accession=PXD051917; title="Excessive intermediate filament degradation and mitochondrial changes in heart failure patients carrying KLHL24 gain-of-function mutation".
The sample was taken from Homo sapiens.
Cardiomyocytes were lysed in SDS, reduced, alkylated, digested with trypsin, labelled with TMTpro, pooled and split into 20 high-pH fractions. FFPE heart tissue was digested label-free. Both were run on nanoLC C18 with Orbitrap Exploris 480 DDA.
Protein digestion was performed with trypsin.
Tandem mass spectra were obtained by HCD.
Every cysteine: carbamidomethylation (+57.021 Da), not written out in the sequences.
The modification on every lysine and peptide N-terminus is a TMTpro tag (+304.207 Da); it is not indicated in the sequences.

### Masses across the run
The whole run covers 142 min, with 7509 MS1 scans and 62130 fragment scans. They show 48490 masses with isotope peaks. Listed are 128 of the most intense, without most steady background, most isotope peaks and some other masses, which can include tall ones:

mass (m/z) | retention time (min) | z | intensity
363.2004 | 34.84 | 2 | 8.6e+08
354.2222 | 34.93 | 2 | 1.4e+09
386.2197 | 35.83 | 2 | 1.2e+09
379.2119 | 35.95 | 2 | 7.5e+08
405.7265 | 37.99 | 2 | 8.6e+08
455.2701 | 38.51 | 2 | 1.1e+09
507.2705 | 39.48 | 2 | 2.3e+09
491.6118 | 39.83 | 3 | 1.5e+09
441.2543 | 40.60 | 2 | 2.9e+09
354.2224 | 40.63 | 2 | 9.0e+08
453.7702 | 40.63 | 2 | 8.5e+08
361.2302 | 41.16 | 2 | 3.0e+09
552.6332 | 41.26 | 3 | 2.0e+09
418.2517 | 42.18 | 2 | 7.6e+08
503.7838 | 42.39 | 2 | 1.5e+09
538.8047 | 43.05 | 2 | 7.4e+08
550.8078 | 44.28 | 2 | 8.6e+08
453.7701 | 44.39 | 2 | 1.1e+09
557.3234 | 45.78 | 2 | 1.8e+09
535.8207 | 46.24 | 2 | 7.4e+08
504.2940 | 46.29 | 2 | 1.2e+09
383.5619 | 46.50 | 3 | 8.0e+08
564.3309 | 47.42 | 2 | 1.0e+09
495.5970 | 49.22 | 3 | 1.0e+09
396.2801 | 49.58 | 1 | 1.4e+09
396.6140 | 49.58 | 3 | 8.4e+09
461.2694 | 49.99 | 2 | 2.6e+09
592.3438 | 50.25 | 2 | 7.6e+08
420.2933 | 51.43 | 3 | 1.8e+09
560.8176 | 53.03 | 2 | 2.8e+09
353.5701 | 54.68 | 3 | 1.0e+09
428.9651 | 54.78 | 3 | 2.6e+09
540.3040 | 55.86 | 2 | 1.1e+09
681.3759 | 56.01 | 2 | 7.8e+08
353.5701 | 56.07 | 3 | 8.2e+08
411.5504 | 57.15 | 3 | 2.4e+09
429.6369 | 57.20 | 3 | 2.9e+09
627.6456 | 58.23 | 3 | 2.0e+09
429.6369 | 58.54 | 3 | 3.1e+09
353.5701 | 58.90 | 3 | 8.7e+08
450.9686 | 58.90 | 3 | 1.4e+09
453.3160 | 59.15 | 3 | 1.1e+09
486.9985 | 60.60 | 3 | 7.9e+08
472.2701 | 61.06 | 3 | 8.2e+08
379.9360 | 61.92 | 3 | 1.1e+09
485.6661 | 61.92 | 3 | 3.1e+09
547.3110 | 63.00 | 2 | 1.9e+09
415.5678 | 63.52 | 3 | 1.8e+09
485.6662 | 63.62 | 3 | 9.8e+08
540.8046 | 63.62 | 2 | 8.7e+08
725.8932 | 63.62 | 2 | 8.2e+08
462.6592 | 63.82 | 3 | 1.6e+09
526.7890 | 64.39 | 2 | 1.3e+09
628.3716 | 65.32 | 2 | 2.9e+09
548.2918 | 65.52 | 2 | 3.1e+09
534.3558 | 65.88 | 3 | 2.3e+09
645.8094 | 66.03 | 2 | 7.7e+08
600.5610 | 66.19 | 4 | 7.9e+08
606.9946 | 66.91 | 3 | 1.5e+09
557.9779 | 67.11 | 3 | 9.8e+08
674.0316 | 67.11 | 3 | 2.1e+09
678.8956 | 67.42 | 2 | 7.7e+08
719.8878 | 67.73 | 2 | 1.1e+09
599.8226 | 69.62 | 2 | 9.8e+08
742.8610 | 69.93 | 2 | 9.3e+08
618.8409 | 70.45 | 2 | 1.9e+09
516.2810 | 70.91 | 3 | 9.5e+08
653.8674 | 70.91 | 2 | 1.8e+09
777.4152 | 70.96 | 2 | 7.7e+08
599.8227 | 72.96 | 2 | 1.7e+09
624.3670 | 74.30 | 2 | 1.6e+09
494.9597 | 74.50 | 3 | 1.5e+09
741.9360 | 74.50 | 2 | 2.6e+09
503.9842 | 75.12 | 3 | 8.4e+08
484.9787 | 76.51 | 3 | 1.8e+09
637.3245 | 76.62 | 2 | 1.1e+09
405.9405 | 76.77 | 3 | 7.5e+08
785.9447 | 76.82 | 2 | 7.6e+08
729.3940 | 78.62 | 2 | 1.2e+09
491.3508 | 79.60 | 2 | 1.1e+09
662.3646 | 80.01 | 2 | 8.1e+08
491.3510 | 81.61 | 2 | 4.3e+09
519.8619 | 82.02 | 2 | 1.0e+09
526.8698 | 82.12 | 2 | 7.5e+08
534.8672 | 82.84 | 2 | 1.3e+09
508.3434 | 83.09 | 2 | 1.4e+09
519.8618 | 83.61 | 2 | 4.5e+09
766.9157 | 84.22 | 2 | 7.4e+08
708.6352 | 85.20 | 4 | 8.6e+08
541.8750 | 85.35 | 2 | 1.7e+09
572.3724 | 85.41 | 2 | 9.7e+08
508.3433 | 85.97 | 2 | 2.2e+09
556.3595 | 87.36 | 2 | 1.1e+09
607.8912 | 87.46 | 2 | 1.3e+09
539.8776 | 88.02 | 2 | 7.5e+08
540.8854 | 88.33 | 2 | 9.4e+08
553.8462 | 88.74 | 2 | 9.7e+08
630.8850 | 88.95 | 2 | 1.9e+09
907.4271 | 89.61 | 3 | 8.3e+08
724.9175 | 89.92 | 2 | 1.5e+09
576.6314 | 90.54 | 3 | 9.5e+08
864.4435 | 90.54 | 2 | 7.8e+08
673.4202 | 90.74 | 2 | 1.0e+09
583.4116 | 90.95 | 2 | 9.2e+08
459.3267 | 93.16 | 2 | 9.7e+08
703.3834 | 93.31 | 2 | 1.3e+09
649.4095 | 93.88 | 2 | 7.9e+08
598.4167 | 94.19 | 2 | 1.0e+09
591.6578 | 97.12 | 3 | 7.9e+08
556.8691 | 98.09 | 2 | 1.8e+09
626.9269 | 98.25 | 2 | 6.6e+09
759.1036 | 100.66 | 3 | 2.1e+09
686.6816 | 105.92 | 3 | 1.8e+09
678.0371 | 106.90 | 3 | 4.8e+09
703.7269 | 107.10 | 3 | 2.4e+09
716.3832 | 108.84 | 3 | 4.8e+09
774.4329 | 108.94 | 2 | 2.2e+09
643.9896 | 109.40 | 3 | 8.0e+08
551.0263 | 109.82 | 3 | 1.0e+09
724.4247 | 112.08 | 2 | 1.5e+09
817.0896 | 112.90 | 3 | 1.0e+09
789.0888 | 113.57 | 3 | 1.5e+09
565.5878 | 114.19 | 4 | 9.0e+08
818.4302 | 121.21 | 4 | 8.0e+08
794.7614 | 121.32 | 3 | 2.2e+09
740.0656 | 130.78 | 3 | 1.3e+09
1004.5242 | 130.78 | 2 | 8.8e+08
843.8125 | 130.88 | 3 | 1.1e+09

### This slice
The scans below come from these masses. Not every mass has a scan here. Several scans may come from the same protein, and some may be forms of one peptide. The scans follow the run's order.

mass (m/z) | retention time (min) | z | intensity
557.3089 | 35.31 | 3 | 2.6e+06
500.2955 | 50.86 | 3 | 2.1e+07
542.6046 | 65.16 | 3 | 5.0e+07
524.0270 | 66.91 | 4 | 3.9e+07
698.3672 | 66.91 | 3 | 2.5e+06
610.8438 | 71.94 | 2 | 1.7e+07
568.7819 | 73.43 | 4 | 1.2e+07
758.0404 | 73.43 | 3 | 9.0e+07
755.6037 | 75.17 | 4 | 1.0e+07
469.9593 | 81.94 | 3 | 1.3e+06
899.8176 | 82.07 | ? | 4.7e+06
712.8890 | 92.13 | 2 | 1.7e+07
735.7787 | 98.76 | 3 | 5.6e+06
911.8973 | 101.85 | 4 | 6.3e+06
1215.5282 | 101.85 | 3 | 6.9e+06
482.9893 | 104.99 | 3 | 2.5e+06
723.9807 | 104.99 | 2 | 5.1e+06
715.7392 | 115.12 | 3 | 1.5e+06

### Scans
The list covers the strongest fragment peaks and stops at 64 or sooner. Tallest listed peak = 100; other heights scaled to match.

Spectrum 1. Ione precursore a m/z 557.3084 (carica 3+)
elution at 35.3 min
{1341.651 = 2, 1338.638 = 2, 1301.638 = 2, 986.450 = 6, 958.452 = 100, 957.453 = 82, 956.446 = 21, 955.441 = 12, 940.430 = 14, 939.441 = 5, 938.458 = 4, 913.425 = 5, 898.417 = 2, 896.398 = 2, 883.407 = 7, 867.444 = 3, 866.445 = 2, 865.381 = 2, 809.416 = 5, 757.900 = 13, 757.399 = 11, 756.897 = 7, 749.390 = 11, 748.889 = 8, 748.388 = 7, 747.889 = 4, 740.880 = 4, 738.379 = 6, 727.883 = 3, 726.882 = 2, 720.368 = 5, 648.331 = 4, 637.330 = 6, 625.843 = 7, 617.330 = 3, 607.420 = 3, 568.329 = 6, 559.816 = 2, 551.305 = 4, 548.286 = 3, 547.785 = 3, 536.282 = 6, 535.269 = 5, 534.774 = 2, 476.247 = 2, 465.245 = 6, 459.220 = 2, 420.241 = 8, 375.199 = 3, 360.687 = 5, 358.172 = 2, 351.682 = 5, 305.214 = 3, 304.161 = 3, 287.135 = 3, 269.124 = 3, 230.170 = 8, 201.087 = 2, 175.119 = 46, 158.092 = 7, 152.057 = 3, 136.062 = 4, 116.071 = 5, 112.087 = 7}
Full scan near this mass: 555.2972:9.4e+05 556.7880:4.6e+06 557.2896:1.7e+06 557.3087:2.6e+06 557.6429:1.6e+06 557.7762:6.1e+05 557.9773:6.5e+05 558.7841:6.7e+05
First choice: DDRNEEKR (0.95)
From: Ezrin (EZR, P15311)
Peaks accounted for: 175.119 y1, 607.420 y2, 568.329 y6²⁺, 625.843 y7²⁺, 420.241 b1, 535.269 b2, 158.092 y1-NH3, 559.816 y6-NH3²⁺, 617.330 y7-NH3²⁺, 459.220 b5-NH3²⁺, 551.305 p-H2O³⁺, 112.087 immonium R-NH3, 305.214 intact tag
Likely interfering peptide: CATTAER/2 at m/z 556.79, with 304.161 y2, 375.199 y3, 476.247 y4, 536.282 b2, 637.330 b3, 648.331 y6, 738.379 b4, 809.416 b5, 938.458 b6

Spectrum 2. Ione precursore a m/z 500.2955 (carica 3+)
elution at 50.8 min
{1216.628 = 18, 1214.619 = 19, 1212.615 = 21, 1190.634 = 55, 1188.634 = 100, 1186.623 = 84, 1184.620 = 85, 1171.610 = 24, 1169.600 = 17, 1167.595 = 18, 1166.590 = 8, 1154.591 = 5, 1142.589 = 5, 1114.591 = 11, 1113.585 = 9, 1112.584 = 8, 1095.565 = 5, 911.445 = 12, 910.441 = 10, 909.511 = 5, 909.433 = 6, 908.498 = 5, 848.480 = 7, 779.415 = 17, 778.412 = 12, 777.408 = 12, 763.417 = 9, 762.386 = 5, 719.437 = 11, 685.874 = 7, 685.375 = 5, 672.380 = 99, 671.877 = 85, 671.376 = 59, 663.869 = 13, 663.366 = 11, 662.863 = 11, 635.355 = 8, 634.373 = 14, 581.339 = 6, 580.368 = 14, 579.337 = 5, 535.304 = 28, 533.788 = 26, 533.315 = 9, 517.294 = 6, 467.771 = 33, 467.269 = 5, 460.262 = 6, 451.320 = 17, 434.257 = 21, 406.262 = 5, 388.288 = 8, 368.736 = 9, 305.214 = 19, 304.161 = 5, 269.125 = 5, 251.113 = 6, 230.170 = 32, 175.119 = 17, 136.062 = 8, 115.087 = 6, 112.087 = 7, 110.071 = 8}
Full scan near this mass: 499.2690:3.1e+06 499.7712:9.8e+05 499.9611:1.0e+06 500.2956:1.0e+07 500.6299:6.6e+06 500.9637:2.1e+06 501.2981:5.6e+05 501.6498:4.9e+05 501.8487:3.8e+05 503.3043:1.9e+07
First choice: ETVEREK (0.90)
From: Ezrin (EZR, P15311)
Peaks accounted for: 451.320 y1, 580.368 y2, 368.736 y3²⁺, 533.315 y6²⁺, 434.257 b1, 535.304 b2, 634.373 b3, 763.417 b4, 460.262 b5²⁺, 719.437 y3-NH3, 848.480 y4-NH3, 517.294 b2-H2O, 406.262 a1, 112.087 immonium R-NH3, 305.214 intact tag

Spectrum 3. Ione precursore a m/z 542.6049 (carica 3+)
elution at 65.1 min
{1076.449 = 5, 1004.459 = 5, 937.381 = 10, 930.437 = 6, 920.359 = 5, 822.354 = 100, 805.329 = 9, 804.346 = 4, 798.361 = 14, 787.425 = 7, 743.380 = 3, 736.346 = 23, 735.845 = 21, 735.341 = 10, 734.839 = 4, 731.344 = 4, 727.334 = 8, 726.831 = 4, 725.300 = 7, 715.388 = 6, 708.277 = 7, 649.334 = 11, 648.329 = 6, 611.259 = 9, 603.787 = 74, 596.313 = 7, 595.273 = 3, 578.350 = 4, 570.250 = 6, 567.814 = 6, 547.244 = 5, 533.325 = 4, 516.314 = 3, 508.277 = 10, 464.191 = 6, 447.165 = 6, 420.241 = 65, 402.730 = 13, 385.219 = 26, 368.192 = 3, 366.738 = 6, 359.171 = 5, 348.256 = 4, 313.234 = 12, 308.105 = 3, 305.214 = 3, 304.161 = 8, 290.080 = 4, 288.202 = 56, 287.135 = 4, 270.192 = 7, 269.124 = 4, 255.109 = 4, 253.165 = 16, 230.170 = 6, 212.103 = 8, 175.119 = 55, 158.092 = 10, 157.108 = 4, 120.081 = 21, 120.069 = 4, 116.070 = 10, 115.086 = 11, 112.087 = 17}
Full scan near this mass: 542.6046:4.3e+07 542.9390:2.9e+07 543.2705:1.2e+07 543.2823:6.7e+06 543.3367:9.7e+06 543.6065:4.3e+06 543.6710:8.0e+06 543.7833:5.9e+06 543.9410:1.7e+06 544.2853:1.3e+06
First choice: DIRDPNFCER (0.99)
From: Laminin subunit beta-1 (LAMB1, P07942)
Peaks accounted for: 175.119 y1, 304.161 y2, 464.191 y3, 611.259 y4, 725.300 y5, 822.354 y6, 937.381 y7, 547.244 y8²⁺, 603.787 y9²⁺, 420.241 b1, 533.325 b2, 402.730 b4²⁺, 508.277 b6²⁺, 157.108 y1-H2O, 158.092 y1-NH3, 287.135 y2-NH3, 447.165 y3-NH3, 708.277 y5-NH3, 804.346 y6-H2O, 805.329 y6-NH3, 920.359 y7-NH3, 1076.449 y8-NH3, 595.273 y9-NH3²⁺, 787.425 b4-NH3, 212.103 internal PN, 270.192 internal IR, 290.080 internal CE, 308.105 internal FC, 359.171 internal PNF, 385.219 internal IRD, 112.087 immonium R-NH3, 120.081 immonium F, 305.214 intact tag

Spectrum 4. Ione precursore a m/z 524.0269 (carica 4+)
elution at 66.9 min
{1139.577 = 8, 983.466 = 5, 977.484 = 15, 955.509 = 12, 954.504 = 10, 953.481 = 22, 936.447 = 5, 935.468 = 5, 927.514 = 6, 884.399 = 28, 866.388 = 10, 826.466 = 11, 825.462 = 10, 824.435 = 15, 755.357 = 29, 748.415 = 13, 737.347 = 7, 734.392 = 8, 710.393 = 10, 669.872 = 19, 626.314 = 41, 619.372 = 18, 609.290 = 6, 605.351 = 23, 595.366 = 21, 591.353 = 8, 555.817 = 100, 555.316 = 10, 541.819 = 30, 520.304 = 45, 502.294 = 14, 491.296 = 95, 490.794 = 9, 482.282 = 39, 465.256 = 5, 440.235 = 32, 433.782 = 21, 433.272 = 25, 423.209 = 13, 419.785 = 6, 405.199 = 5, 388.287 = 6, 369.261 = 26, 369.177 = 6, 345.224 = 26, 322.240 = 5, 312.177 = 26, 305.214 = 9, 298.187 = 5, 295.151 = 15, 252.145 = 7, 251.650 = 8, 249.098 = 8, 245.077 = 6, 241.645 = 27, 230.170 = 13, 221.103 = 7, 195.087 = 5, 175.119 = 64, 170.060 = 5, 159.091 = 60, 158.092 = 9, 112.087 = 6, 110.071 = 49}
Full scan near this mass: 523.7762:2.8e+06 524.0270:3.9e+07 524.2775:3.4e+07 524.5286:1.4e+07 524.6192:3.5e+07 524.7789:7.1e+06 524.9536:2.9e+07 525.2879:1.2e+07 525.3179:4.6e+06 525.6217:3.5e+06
First choice: KEDEVEEWQHR (0.99)
From: Ezrin (EZR, P15311)
Peaks accounted for: 175.119 y1, 312.177 y2, 440.235 y3, 626.314 y4, 755.357 y5, 884.399 y6, 983.466 y7, 369.261 b1²⁺, 433.782 b2²⁺, 491.296 b3²⁺, 555.817 b4²⁺, 605.351 b5²⁺, 669.872 b6²⁺, 734.392 b7²⁺, 158.092 y1-NH3, 295.151 y2-NH3, 423.209 y3-NH3, 609.290 y4-NH3, 737.347 y5-H2O, 369.177 y5-H2O²⁺, 866.388 y6-H2O, 245.077 internal ED, 110.071 immonium H, 112.087 immonium R-NH3, 159.091 immonium W, 305.214 intact tag

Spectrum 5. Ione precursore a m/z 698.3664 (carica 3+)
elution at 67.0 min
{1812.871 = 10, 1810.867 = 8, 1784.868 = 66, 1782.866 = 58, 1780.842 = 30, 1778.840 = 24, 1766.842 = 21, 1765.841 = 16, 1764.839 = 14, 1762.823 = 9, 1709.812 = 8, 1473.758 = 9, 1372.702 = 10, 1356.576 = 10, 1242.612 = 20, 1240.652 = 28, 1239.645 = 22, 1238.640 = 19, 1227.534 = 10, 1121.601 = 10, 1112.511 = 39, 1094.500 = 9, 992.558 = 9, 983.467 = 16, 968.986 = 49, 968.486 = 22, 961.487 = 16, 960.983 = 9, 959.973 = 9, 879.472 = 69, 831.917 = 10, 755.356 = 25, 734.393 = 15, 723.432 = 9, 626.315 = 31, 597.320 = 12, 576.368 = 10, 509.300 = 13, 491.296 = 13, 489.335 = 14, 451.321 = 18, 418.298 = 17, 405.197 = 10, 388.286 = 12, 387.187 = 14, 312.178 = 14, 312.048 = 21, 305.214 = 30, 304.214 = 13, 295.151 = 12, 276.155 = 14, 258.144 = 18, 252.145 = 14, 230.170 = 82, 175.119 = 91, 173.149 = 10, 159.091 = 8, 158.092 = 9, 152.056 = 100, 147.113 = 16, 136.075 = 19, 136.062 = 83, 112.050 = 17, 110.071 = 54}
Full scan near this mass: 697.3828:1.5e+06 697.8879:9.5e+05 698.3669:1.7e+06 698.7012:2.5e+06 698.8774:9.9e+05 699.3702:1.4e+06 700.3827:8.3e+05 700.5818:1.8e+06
Same neutral mass as scan 4, in a different charge state and at about the same time. The peaks in common include that scan's b3²⁺, b7²⁺, y1, y2, y4, y5 and y7.
First choice: KEDEVEEWQHR (0.99)
From: Ezrin (EZR, P15311)
Peaks accounted for: 175.119 y1, 312.178 y2, 626.315 y4, 755.356 y5, 983.467 y7, 1112.511 y8, 1227.534 y9, 1356.576 y10, 491.296 b3²⁺, 734.393 b7²⁺, 158.092 y1-NH3, 295.151 y2-NH3, 1094.500 y8-H2O, 110.071 immonium H, 159.091 immonium W, 305.214 intact tag

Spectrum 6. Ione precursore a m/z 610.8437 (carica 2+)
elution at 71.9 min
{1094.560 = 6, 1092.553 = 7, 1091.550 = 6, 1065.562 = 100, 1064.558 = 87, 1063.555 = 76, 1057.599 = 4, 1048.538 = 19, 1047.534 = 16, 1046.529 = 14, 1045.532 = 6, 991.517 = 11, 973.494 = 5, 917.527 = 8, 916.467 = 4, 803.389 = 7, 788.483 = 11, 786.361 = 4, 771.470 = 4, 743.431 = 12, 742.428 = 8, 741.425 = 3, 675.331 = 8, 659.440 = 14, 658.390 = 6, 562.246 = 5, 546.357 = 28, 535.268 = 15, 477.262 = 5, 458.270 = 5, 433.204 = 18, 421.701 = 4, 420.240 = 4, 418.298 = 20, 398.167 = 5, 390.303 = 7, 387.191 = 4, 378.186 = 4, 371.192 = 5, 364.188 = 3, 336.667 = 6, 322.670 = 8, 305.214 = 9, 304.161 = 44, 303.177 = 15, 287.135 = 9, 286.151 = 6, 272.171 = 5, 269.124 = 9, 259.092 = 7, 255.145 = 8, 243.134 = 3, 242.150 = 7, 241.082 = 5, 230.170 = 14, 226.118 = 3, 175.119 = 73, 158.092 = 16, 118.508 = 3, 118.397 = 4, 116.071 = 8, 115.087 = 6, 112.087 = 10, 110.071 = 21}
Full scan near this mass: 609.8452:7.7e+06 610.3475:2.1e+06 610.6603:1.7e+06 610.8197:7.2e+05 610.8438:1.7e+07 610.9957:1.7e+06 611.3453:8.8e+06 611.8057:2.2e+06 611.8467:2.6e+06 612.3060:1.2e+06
First choice: LQLEEER (0.99)
From: Ezrin (EZR, P15311) (or a close relative)
Peaks accounted for: 175.119 y1, 304.161 y2, 433.204 y3, 562.246 y4, 675.331 y5, 803.389 y6, 418.298 b1, 546.357 b2, 659.440 b3, 788.483 b4, 917.527 b5, 158.092 y1-NH3, 286.151 y2-H2O, 287.135 y2-NH3, 786.361 y6-NH3, 390.303 a1, 371.192 internal QLE, 112.087 immonium R-NH3, 305.214 intact tag
Likely interfering peptide: DDHTSAQLTVSVPR/3 at m/z 610.66, with 272.171 y2, 458.270 y4, 535.268 b2, 658.390 y6, 771.470 y7, 1057.599 y10

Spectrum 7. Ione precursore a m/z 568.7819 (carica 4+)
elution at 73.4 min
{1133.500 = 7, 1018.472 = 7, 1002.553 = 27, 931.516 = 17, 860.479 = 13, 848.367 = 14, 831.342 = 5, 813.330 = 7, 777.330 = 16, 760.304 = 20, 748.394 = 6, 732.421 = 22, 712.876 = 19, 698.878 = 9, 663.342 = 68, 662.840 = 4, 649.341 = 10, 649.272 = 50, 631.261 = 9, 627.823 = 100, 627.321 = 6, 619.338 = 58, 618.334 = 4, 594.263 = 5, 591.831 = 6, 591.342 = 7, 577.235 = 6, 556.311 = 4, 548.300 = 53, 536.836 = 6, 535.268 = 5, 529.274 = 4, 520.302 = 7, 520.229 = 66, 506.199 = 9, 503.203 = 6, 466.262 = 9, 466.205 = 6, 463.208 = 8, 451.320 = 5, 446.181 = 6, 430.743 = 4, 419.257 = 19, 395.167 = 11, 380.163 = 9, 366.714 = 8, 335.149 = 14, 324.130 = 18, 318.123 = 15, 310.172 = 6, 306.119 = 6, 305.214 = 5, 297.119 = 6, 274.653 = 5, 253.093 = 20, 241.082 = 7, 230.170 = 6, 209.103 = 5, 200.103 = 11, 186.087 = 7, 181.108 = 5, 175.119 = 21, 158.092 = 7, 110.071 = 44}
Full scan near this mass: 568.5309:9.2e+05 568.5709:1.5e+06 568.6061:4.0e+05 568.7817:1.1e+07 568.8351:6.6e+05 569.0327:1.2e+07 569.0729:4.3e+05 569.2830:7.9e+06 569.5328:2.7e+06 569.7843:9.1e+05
First choice: NEAIQAAHDAVAQEGQCR (0.99)
From: Ubiquitin carboxyl-terminal hydrolase isozyme L1 (UCHL1, P09936)
Peaks accounted for: 175.119 y1, 335.149 y2, 463.208 y3, 520.229 y4, 649.272 y5, 777.330 y6, 848.367 y7, 1018.472 y9, 1133.500 y10, 419.257 b1, 548.300 b2, 619.338 b3, 732.421 b4, 860.479 b5, 931.516 b6, 1002.553 b7, 627.823 b9²⁺, 663.342 b10²⁺, 712.876 b11²⁺, 748.394 b12²⁺, 158.092 y1-NH3, 318.123 y2-NH3, 446.181 y3-NH3, 503.203 y4-NH3, 631.261 y5-H2O, 760.304 y6-NH3, 380.163 y6-H2O²⁺, 831.342 y7-NH3, 520.302 a2, 591.342 a3, 181.108 internal AH-CO, 186.087 internal GQ, 200.103 internal QA, 209.103 internal AH, 253.093 internal HD, 324.130 internal AHD, 395.167 internal AAHD, 110.071 immonium H, 305.214 intact tag

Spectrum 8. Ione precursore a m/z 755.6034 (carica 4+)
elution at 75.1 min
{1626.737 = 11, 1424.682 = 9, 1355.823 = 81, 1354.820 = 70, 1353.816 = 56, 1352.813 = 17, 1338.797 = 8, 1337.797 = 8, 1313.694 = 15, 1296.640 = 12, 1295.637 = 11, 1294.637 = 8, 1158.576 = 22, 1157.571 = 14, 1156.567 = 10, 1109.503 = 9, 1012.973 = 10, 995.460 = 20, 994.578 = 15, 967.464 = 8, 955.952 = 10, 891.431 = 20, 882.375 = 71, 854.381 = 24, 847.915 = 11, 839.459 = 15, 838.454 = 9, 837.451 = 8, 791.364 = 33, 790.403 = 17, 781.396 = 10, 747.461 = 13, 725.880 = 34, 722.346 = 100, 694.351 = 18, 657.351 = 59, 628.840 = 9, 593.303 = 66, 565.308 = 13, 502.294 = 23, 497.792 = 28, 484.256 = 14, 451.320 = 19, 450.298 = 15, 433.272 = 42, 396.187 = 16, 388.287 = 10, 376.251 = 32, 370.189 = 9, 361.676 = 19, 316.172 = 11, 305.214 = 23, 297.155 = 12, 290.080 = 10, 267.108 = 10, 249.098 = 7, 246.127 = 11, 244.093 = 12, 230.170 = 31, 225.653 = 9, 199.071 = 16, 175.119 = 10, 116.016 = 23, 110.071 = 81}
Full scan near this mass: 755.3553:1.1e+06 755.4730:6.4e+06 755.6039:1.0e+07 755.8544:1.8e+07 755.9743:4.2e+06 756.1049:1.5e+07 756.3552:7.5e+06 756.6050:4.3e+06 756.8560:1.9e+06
First choice: AGCECLNESDEHGFDNCLRK (0.99)
From: Thioredoxin-like protein 1 (TXNL1, O43396)
Peaks accounted for: 451.320 y1, 994.578 y5, 497.792 y5²⁺, 628.840 y7²⁺, 1313.694 y8, 657.351 y8²⁺, 725.880 y9²⁺, 484.256 y9³⁺, 790.403 y10²⁺, 847.915 y11²⁺, 891.431 y12²⁺, 955.952 y13²⁺, 1012.973 y14²⁺, 376.251 b1, 433.272 b2, 593.303 b3, 722.346 b4, 882.375 b5, 995.460 b6, 1109.503 b7, 781.396 y10-H2O²⁺, 565.308 a3, 694.351 a4, 854.381 a5, 967.464 a6, 244.093 internal NE, 249.098 internal EH-H2O, 267.108 internal EH, 290.080 internal CE, 110.071 immonium H, 305.214 intact tag

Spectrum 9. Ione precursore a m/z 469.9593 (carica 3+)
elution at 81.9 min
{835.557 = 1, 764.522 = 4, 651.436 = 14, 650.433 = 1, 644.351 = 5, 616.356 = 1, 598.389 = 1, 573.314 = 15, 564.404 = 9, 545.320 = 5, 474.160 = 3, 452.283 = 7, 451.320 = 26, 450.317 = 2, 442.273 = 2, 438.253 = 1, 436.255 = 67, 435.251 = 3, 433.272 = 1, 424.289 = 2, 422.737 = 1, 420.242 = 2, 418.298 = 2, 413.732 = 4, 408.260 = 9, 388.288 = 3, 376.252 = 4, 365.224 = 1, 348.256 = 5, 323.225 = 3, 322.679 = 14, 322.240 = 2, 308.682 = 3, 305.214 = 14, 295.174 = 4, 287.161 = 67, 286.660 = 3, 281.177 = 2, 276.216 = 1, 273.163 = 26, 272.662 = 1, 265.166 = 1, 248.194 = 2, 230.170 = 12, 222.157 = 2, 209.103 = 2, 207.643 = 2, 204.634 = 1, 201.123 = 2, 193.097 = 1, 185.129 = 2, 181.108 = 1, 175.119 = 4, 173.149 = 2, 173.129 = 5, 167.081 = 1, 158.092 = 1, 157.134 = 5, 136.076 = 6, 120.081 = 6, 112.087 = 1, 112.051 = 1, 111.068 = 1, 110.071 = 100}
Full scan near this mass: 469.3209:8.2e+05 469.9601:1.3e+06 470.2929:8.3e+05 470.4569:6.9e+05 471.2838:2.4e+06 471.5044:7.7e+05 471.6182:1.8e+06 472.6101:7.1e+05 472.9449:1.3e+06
First choice: MHALSLK (0.99)
From: Nuclear pore complex protein Nup155 (NUP155, O75694)
Peaks accounted for: 451.320 y1, 564.404 y2, 651.436 y3, 764.522 y4, 835.557 y5, 436.255 b1, 573.314 b2, 287.161 b2²⁺, 644.351 b3, 322.679 b3²⁺, 422.737 b5²⁺, 413.732 b5-H2O²⁺, 408.260 a1, 545.320 a2, 616.356 a3, 157.134 internal AL-CO, 173.129 internal LS-CO, 181.108 internal HA-CO, 185.129 internal AL, 201.123 internal LS, 209.103 internal HA, 110.071 immonium H, 305.214 intact tag

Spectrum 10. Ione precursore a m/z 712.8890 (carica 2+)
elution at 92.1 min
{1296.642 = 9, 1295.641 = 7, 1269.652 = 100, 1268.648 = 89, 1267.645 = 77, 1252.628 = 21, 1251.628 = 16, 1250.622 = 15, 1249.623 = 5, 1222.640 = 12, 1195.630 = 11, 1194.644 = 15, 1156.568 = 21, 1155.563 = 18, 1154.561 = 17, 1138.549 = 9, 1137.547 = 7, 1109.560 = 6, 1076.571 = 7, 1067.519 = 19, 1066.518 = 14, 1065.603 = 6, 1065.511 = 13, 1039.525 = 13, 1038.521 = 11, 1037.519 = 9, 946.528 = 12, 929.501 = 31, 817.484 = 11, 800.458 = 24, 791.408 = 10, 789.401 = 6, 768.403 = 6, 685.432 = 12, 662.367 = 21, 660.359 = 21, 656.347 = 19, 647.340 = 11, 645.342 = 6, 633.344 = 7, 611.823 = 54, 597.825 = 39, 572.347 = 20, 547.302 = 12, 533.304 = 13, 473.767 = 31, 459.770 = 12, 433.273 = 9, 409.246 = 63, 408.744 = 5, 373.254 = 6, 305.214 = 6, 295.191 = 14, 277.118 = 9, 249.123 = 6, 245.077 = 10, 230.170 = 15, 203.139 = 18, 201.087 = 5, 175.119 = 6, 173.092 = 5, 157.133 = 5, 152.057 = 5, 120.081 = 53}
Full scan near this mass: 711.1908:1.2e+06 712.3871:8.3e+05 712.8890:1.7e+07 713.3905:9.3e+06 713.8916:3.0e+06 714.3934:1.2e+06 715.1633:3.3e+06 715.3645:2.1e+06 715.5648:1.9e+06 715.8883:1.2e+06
First choice: QRIDEFEAL (0.99)
From: Ezrin (EZR, P15311)
Peaks accounted for: 203.139 y2, 433.273 b1, 817.484 b4, 409.246 b4²⁺, 946.528 b5, 473.767 b5²⁺, 547.302 b6²⁺, 1222.640 b7, 611.823 b7²⁺, 647.340 b8²⁺, 572.347 b2-NH3, 685.432 b3-NH3, 800.458 b4-NH3, 929.501 b5-NH3, 1076.571 b6-NH3, 1194.644 a7, 120.081 immonium F, 305.214 intact tag

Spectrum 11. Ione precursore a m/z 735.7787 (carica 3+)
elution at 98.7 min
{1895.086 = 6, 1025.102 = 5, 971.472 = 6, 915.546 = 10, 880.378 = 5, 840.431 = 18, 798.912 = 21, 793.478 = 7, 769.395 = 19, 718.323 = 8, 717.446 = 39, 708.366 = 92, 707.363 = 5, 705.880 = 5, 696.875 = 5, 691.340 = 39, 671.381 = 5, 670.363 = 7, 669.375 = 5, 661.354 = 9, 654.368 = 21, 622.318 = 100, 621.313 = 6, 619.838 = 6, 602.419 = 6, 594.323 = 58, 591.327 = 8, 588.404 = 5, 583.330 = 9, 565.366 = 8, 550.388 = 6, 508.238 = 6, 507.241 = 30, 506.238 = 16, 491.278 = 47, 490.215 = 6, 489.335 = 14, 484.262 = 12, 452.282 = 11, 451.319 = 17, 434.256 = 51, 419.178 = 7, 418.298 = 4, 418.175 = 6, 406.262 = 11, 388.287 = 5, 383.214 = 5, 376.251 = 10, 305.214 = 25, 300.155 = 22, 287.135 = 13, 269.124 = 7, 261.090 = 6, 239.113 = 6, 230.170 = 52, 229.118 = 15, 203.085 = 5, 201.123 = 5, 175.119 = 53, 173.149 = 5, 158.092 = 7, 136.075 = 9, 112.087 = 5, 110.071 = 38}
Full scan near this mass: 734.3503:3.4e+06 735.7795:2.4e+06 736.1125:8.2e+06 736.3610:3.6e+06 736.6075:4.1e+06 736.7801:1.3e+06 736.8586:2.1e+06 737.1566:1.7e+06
First choice: FLIDKNGCVVK (0.80)
From: Phospholipid hydroperoxide glutathione peroxidase GPX4 (GPX4, P36969), if the peptide is right
Peaks accounted for: 451.319 y1, 550.388 y2, 452.282 b1, 565.366 b2, 793.478 b4, 305.214 intact tag

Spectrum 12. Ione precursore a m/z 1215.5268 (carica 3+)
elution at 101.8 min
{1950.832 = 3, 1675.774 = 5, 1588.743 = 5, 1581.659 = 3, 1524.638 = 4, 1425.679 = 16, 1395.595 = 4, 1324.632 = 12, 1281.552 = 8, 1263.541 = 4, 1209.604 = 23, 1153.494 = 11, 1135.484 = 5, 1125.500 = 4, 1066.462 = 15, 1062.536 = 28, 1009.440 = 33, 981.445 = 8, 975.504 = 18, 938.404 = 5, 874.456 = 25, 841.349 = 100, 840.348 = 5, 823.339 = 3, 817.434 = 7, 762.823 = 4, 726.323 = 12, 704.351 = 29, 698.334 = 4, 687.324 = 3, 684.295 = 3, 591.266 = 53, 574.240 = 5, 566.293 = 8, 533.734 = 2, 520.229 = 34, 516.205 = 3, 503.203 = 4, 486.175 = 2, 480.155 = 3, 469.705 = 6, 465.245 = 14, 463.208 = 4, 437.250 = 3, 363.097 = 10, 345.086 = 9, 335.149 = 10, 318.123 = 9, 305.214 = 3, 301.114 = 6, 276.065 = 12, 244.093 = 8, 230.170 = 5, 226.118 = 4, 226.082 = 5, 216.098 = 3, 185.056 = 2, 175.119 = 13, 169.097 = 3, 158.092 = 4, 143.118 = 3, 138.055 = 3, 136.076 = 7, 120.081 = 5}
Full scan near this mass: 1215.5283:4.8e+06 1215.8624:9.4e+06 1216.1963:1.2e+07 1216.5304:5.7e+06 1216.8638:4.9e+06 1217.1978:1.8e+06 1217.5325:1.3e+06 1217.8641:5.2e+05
First choice: CTCDPAGSQNEGICDSYTDFSTGLIAGQCR (0.99)
From: Laminin subunit beta-1 (LAMB1, P07942)
Peaks accounted for: 175.119 y1, 335.149 y2, 463.208 y3, 520.229 y4, 591.266 y5, 704.351 y6, 817.434 y7, 874.456 y8, 975.504 y9, 1062.536 y10, 1209.604 y11, 1324.632 y12, 1425.679 y13, 1588.743 y14, 1675.774 y15, 1950.832 y17, 1125.500 y20²⁺, 465.245 b1, 566.293 b2, 726.323 b3, 841.349 b4, 938.404 b5, 1009.440 b6, 1066.462 b7, 1153.494 b8, 1281.552 b9, 1395.595 b10, 1524.638 b11, 1581.659 b12, 158.092 y1-NH3, 318.123 y2-NH3, 503.203 y4-NH3, 574.240 y5-NH3, 687.324 y6-NH3, 823.339 b4-H2O, 1135.484 b8-H2O, 1263.541 b9-H2O, 437.250 a1, 698.334 a3, 981.445 a6, 169.097 internal PA, 216.098 internal SQ, 226.082 internal NE-H2O, 226.118 internal PAG, 244.093 internal NE, 276.065 internal CD, 301.114 internal NEG, 345.086 internal CDS-H2O, 363.097 internal CDS, 120.081 immonium F, 136.076 immonium Y, 305.214 intact tag

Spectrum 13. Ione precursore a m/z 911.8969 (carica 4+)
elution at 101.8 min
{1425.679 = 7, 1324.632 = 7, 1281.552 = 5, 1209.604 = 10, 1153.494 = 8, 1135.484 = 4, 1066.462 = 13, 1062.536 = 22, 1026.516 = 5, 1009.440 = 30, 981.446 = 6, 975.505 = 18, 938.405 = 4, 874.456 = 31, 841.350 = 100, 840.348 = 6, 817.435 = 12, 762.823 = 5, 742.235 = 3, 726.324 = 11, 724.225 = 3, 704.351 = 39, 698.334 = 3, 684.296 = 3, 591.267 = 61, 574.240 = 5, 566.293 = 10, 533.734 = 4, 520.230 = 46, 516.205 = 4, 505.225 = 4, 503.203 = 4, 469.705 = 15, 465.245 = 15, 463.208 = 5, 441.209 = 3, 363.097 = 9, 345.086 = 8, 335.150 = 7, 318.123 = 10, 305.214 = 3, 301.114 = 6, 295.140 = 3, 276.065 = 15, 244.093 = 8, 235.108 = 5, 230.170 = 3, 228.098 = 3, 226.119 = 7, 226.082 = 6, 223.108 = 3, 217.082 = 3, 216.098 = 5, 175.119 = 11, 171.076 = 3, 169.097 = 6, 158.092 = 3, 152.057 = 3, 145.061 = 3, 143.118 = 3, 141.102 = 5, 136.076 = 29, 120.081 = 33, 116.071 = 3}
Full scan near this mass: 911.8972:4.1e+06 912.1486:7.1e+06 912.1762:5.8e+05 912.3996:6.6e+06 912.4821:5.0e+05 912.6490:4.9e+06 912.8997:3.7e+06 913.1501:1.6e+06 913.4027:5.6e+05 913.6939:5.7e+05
The same neutral mass as scan 12, in a different charge state and at about the same time. Shared peaks include that scan's y6, y7, y8, y9, y10, y11, y12 and y13.
First choice: CTCDPAGSQNEGICDSYTDFSTGLIAGQCR (0.99)
From: Laminin subunit beta-1 (LAMB1, P07942)
Peaks accounted for: 175.119 y1, 335.150 y2, 463.208 y3, 520.230 y4, 591.267 y5, 704.351 y6, 817.435 y7, 874.456 y8, 975.505 y9, 1062.536 y10, 1209.604 y11, 1324.632 y12, 1425.679 y13, 465.245 b1, 566.293 b2, 726.324 b3, 841.350 b4, 938.405 b5, 1009.440 b6, 1066.462 b7, 1153.494 b8, 1281.552 b9, 158.092 y1-NH3, 318.123 y2-NH3, 503.203 y4-NH3, 574.240 y5-NH3, 1135.484 b8-H2O, 698.334 a3, 981.446 a6, 141.102 internal PA-CO, 145.061 internal GS, 169.097 internal PA, 216.098 internal SQ, 217.082 internal TD, 226.082 internal NE-H2O, 226.119 internal PAG, 235.108 internal FS, 244.093 internal NE, 276.065 internal CD, 301.114 internal NEG, 345.086 internal CDS-H2O, 363.097 internal CDS, 441.209 internal PAGSQ, 120.081 immonium F, 136.076 immonium Y, 305.214 intact tag

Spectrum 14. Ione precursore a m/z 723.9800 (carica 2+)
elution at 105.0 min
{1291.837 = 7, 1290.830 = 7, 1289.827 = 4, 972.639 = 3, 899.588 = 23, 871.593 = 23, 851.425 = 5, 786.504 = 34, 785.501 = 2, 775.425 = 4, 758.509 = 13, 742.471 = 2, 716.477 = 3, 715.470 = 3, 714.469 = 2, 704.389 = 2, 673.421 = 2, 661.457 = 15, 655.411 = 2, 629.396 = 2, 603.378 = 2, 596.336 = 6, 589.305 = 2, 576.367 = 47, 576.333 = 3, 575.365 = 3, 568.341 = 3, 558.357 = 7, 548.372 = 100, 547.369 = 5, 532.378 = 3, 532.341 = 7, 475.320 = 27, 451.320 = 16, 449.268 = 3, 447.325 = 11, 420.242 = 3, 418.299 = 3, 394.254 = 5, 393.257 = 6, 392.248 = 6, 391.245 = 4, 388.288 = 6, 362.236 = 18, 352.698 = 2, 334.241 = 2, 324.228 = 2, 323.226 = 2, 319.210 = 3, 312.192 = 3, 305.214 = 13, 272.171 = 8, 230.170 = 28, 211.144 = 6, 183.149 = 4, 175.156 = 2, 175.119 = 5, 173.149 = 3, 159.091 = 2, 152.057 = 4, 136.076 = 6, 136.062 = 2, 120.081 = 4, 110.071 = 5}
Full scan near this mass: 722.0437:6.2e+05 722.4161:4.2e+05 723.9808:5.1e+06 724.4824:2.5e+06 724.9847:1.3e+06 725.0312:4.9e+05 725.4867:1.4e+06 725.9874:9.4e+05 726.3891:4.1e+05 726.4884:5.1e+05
First choice: GLTPLLPK (0.99)
From: Isoform 4 of Microtubule-associated protein 4 (MAP4, P27816-4) (or a close relative)
Peaks accounted for: 451.320 y1, 548.372 y2, 661.457 y3, 871.593 y5, 972.639 y6, 362.236 b1, 475.320 b2, 576.367 b3, 673.421 b4, 786.504 b5, 899.588 b6, 558.357 b3-H2O, 655.411 b4-H2O, 334.241 a1, 447.325 a2, 758.509 a5, 715.470 p-NH3²⁺, 183.149 internal PL-CO, 211.144 internal PL, 312.192 internal LTP, 324.228 internal PLL, 305.214 intact tag

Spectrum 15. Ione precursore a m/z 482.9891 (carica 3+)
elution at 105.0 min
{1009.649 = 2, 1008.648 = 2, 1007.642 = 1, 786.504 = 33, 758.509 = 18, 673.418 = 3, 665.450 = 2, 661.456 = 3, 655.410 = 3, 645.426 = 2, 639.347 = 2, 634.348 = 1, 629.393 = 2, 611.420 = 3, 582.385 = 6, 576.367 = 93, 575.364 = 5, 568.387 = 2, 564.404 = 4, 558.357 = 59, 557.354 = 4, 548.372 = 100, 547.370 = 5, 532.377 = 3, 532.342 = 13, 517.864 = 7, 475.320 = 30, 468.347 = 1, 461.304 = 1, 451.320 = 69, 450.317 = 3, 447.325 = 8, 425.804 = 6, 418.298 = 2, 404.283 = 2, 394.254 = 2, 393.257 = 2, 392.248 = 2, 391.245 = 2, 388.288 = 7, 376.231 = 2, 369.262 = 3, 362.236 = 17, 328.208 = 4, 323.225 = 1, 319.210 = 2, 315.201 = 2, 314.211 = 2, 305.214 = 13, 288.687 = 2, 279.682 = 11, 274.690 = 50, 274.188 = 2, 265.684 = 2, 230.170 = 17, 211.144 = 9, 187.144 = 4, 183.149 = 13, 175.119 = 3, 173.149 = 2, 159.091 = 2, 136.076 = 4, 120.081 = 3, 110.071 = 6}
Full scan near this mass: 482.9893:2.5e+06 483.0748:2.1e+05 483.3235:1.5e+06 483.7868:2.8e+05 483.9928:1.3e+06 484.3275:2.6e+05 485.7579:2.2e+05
Same neutral mass as scan 14, in a different charge state and at about the same time. Recurring here: scan 14's b1, b2, b3, b4, b5, y1, y2 and y3.
First choice: GLTPLLPK (0.99)
From: Isoform 4 of Microtubule-associated protein 4 (MAP4, P27816-4) (or a close relative)
Peaks accounted for: 451.320 y1, 548.372 y2, 274.690 y2²⁺, 661.456 y3, 362.236 b1, 475.320 b2, 576.367 b3, 673.418 b4, 786.504 b5, 558.357 b3-H2O, 655.410 b4-H2O, 447.325 a2, 645.426 a4, 758.509 a5, 183.149 internal PL-CO, 211.144 internal PL, 305.214 intact tag

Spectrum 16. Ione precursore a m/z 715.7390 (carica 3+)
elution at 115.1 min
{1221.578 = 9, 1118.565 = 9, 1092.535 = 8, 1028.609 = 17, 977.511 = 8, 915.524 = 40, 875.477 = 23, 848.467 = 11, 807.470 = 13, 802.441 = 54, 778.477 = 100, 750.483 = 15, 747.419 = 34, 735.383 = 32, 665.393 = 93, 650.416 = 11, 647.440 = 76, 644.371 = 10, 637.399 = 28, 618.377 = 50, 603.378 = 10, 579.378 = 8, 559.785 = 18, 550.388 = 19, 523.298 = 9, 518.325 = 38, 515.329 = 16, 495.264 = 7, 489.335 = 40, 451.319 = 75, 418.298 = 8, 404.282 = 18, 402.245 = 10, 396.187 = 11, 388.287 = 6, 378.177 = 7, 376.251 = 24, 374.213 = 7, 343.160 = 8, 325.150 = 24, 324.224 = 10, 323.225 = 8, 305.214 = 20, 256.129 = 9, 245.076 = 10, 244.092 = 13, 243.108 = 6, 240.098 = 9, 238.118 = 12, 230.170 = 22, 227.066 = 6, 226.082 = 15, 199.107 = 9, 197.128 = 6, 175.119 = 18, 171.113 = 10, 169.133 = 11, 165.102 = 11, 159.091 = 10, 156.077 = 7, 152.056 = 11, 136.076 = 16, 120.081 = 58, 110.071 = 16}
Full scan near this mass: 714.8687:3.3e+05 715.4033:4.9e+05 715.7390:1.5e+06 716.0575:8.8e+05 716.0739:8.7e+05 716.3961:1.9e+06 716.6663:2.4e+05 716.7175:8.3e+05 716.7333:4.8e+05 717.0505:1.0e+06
First choice: VNFIPTGSAFCPVK (0.99)
From: Glucocorticoid-induced transcript 1 protein (GLCCI1, Q86VQ1)
Peaks accounted for: 451.319 y1, 550.388 y2, 647.440 y3, 324.224 y3²⁺, 807.470 y4, 404.282 b1, 518.325 b2, 665.393 b3, 778.477 b4, 637.399 a3, 750.483 a4, 238.118 internal PTG-H2O, 256.129 internal PTG, 343.160 internal PTGS, 120.081 immonium F, 305.214 intact tag
Likely interfering peptide: ALEEQNELLSAELGGLR/3 at m/z 716.06, with 175.119 y1, 402.245 y4, 489.335 b2, 515.329 y5, 618.377 b3, 644.371 y6, 747.419 b4, 802.441 y8, 875.477 b5, 915.524 y9, 1028.609 y10, 1118.565 b7

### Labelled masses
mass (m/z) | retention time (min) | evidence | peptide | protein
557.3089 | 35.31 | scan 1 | DDRNEEKR | EZR
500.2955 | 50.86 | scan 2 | ETVEREK | EZR
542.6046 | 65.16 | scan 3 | DIRDPNFCER | LAMB1
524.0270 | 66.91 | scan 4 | KEDEVEEWQHR | EZR
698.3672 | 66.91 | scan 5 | KEDEVEEWQHR | EZR
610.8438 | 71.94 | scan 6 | LQLEEER | EZR (or a close relative)
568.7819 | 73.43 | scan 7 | NEAIQAAHDAVAQEGQCR | UCHL1
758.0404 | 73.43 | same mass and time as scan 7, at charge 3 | NEAIQAAHDAVAQEGQCR | UCHL1
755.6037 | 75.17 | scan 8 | AGCECLNESDEHGFDNCLRK | TXNL1
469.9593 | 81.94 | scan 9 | MHALSLK | NUP155
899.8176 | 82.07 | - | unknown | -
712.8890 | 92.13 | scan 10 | QRIDEFEAL | EZR
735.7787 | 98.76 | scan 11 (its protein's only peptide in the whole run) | FLIDKNGCVVK (uncertain) | GPX4, if the peptide is right (rests on one peptide)
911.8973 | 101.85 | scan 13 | CTCDPAGSQNEGICDSYTDFSTGLIAGQCR | LAMB1
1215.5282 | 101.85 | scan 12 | CTCDPAGSQNEGICDSYTDFSTGLIAGQCR | LAMB1
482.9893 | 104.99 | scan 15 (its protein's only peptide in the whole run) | GLTPLLPK | MAP4 (or a close relative) (rests on one peptide)
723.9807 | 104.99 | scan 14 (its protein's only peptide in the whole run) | GLTPLLPK | MAP4 (or a close relative) (rests on one peptide)
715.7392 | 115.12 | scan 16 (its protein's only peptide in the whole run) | VNFIPTGSAFCPVK | GLCCI1 (rests on one peptide)

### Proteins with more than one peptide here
- Scans 1, 2, 4, 5, 6 and 10: 5 peptides of Ezrin (EZR, P15311). These scans cover residues 331-337, 373-379, 438-448, 510-517 and 578-586 of its 586 residues. 1 of the peptides could also come from a close relative.
- Scans 3, 12 and 13: 2 peptides of Laminin subunit beta-1 (LAMB1, P07942). These scans cover residues 388-427 of its 1786 residues.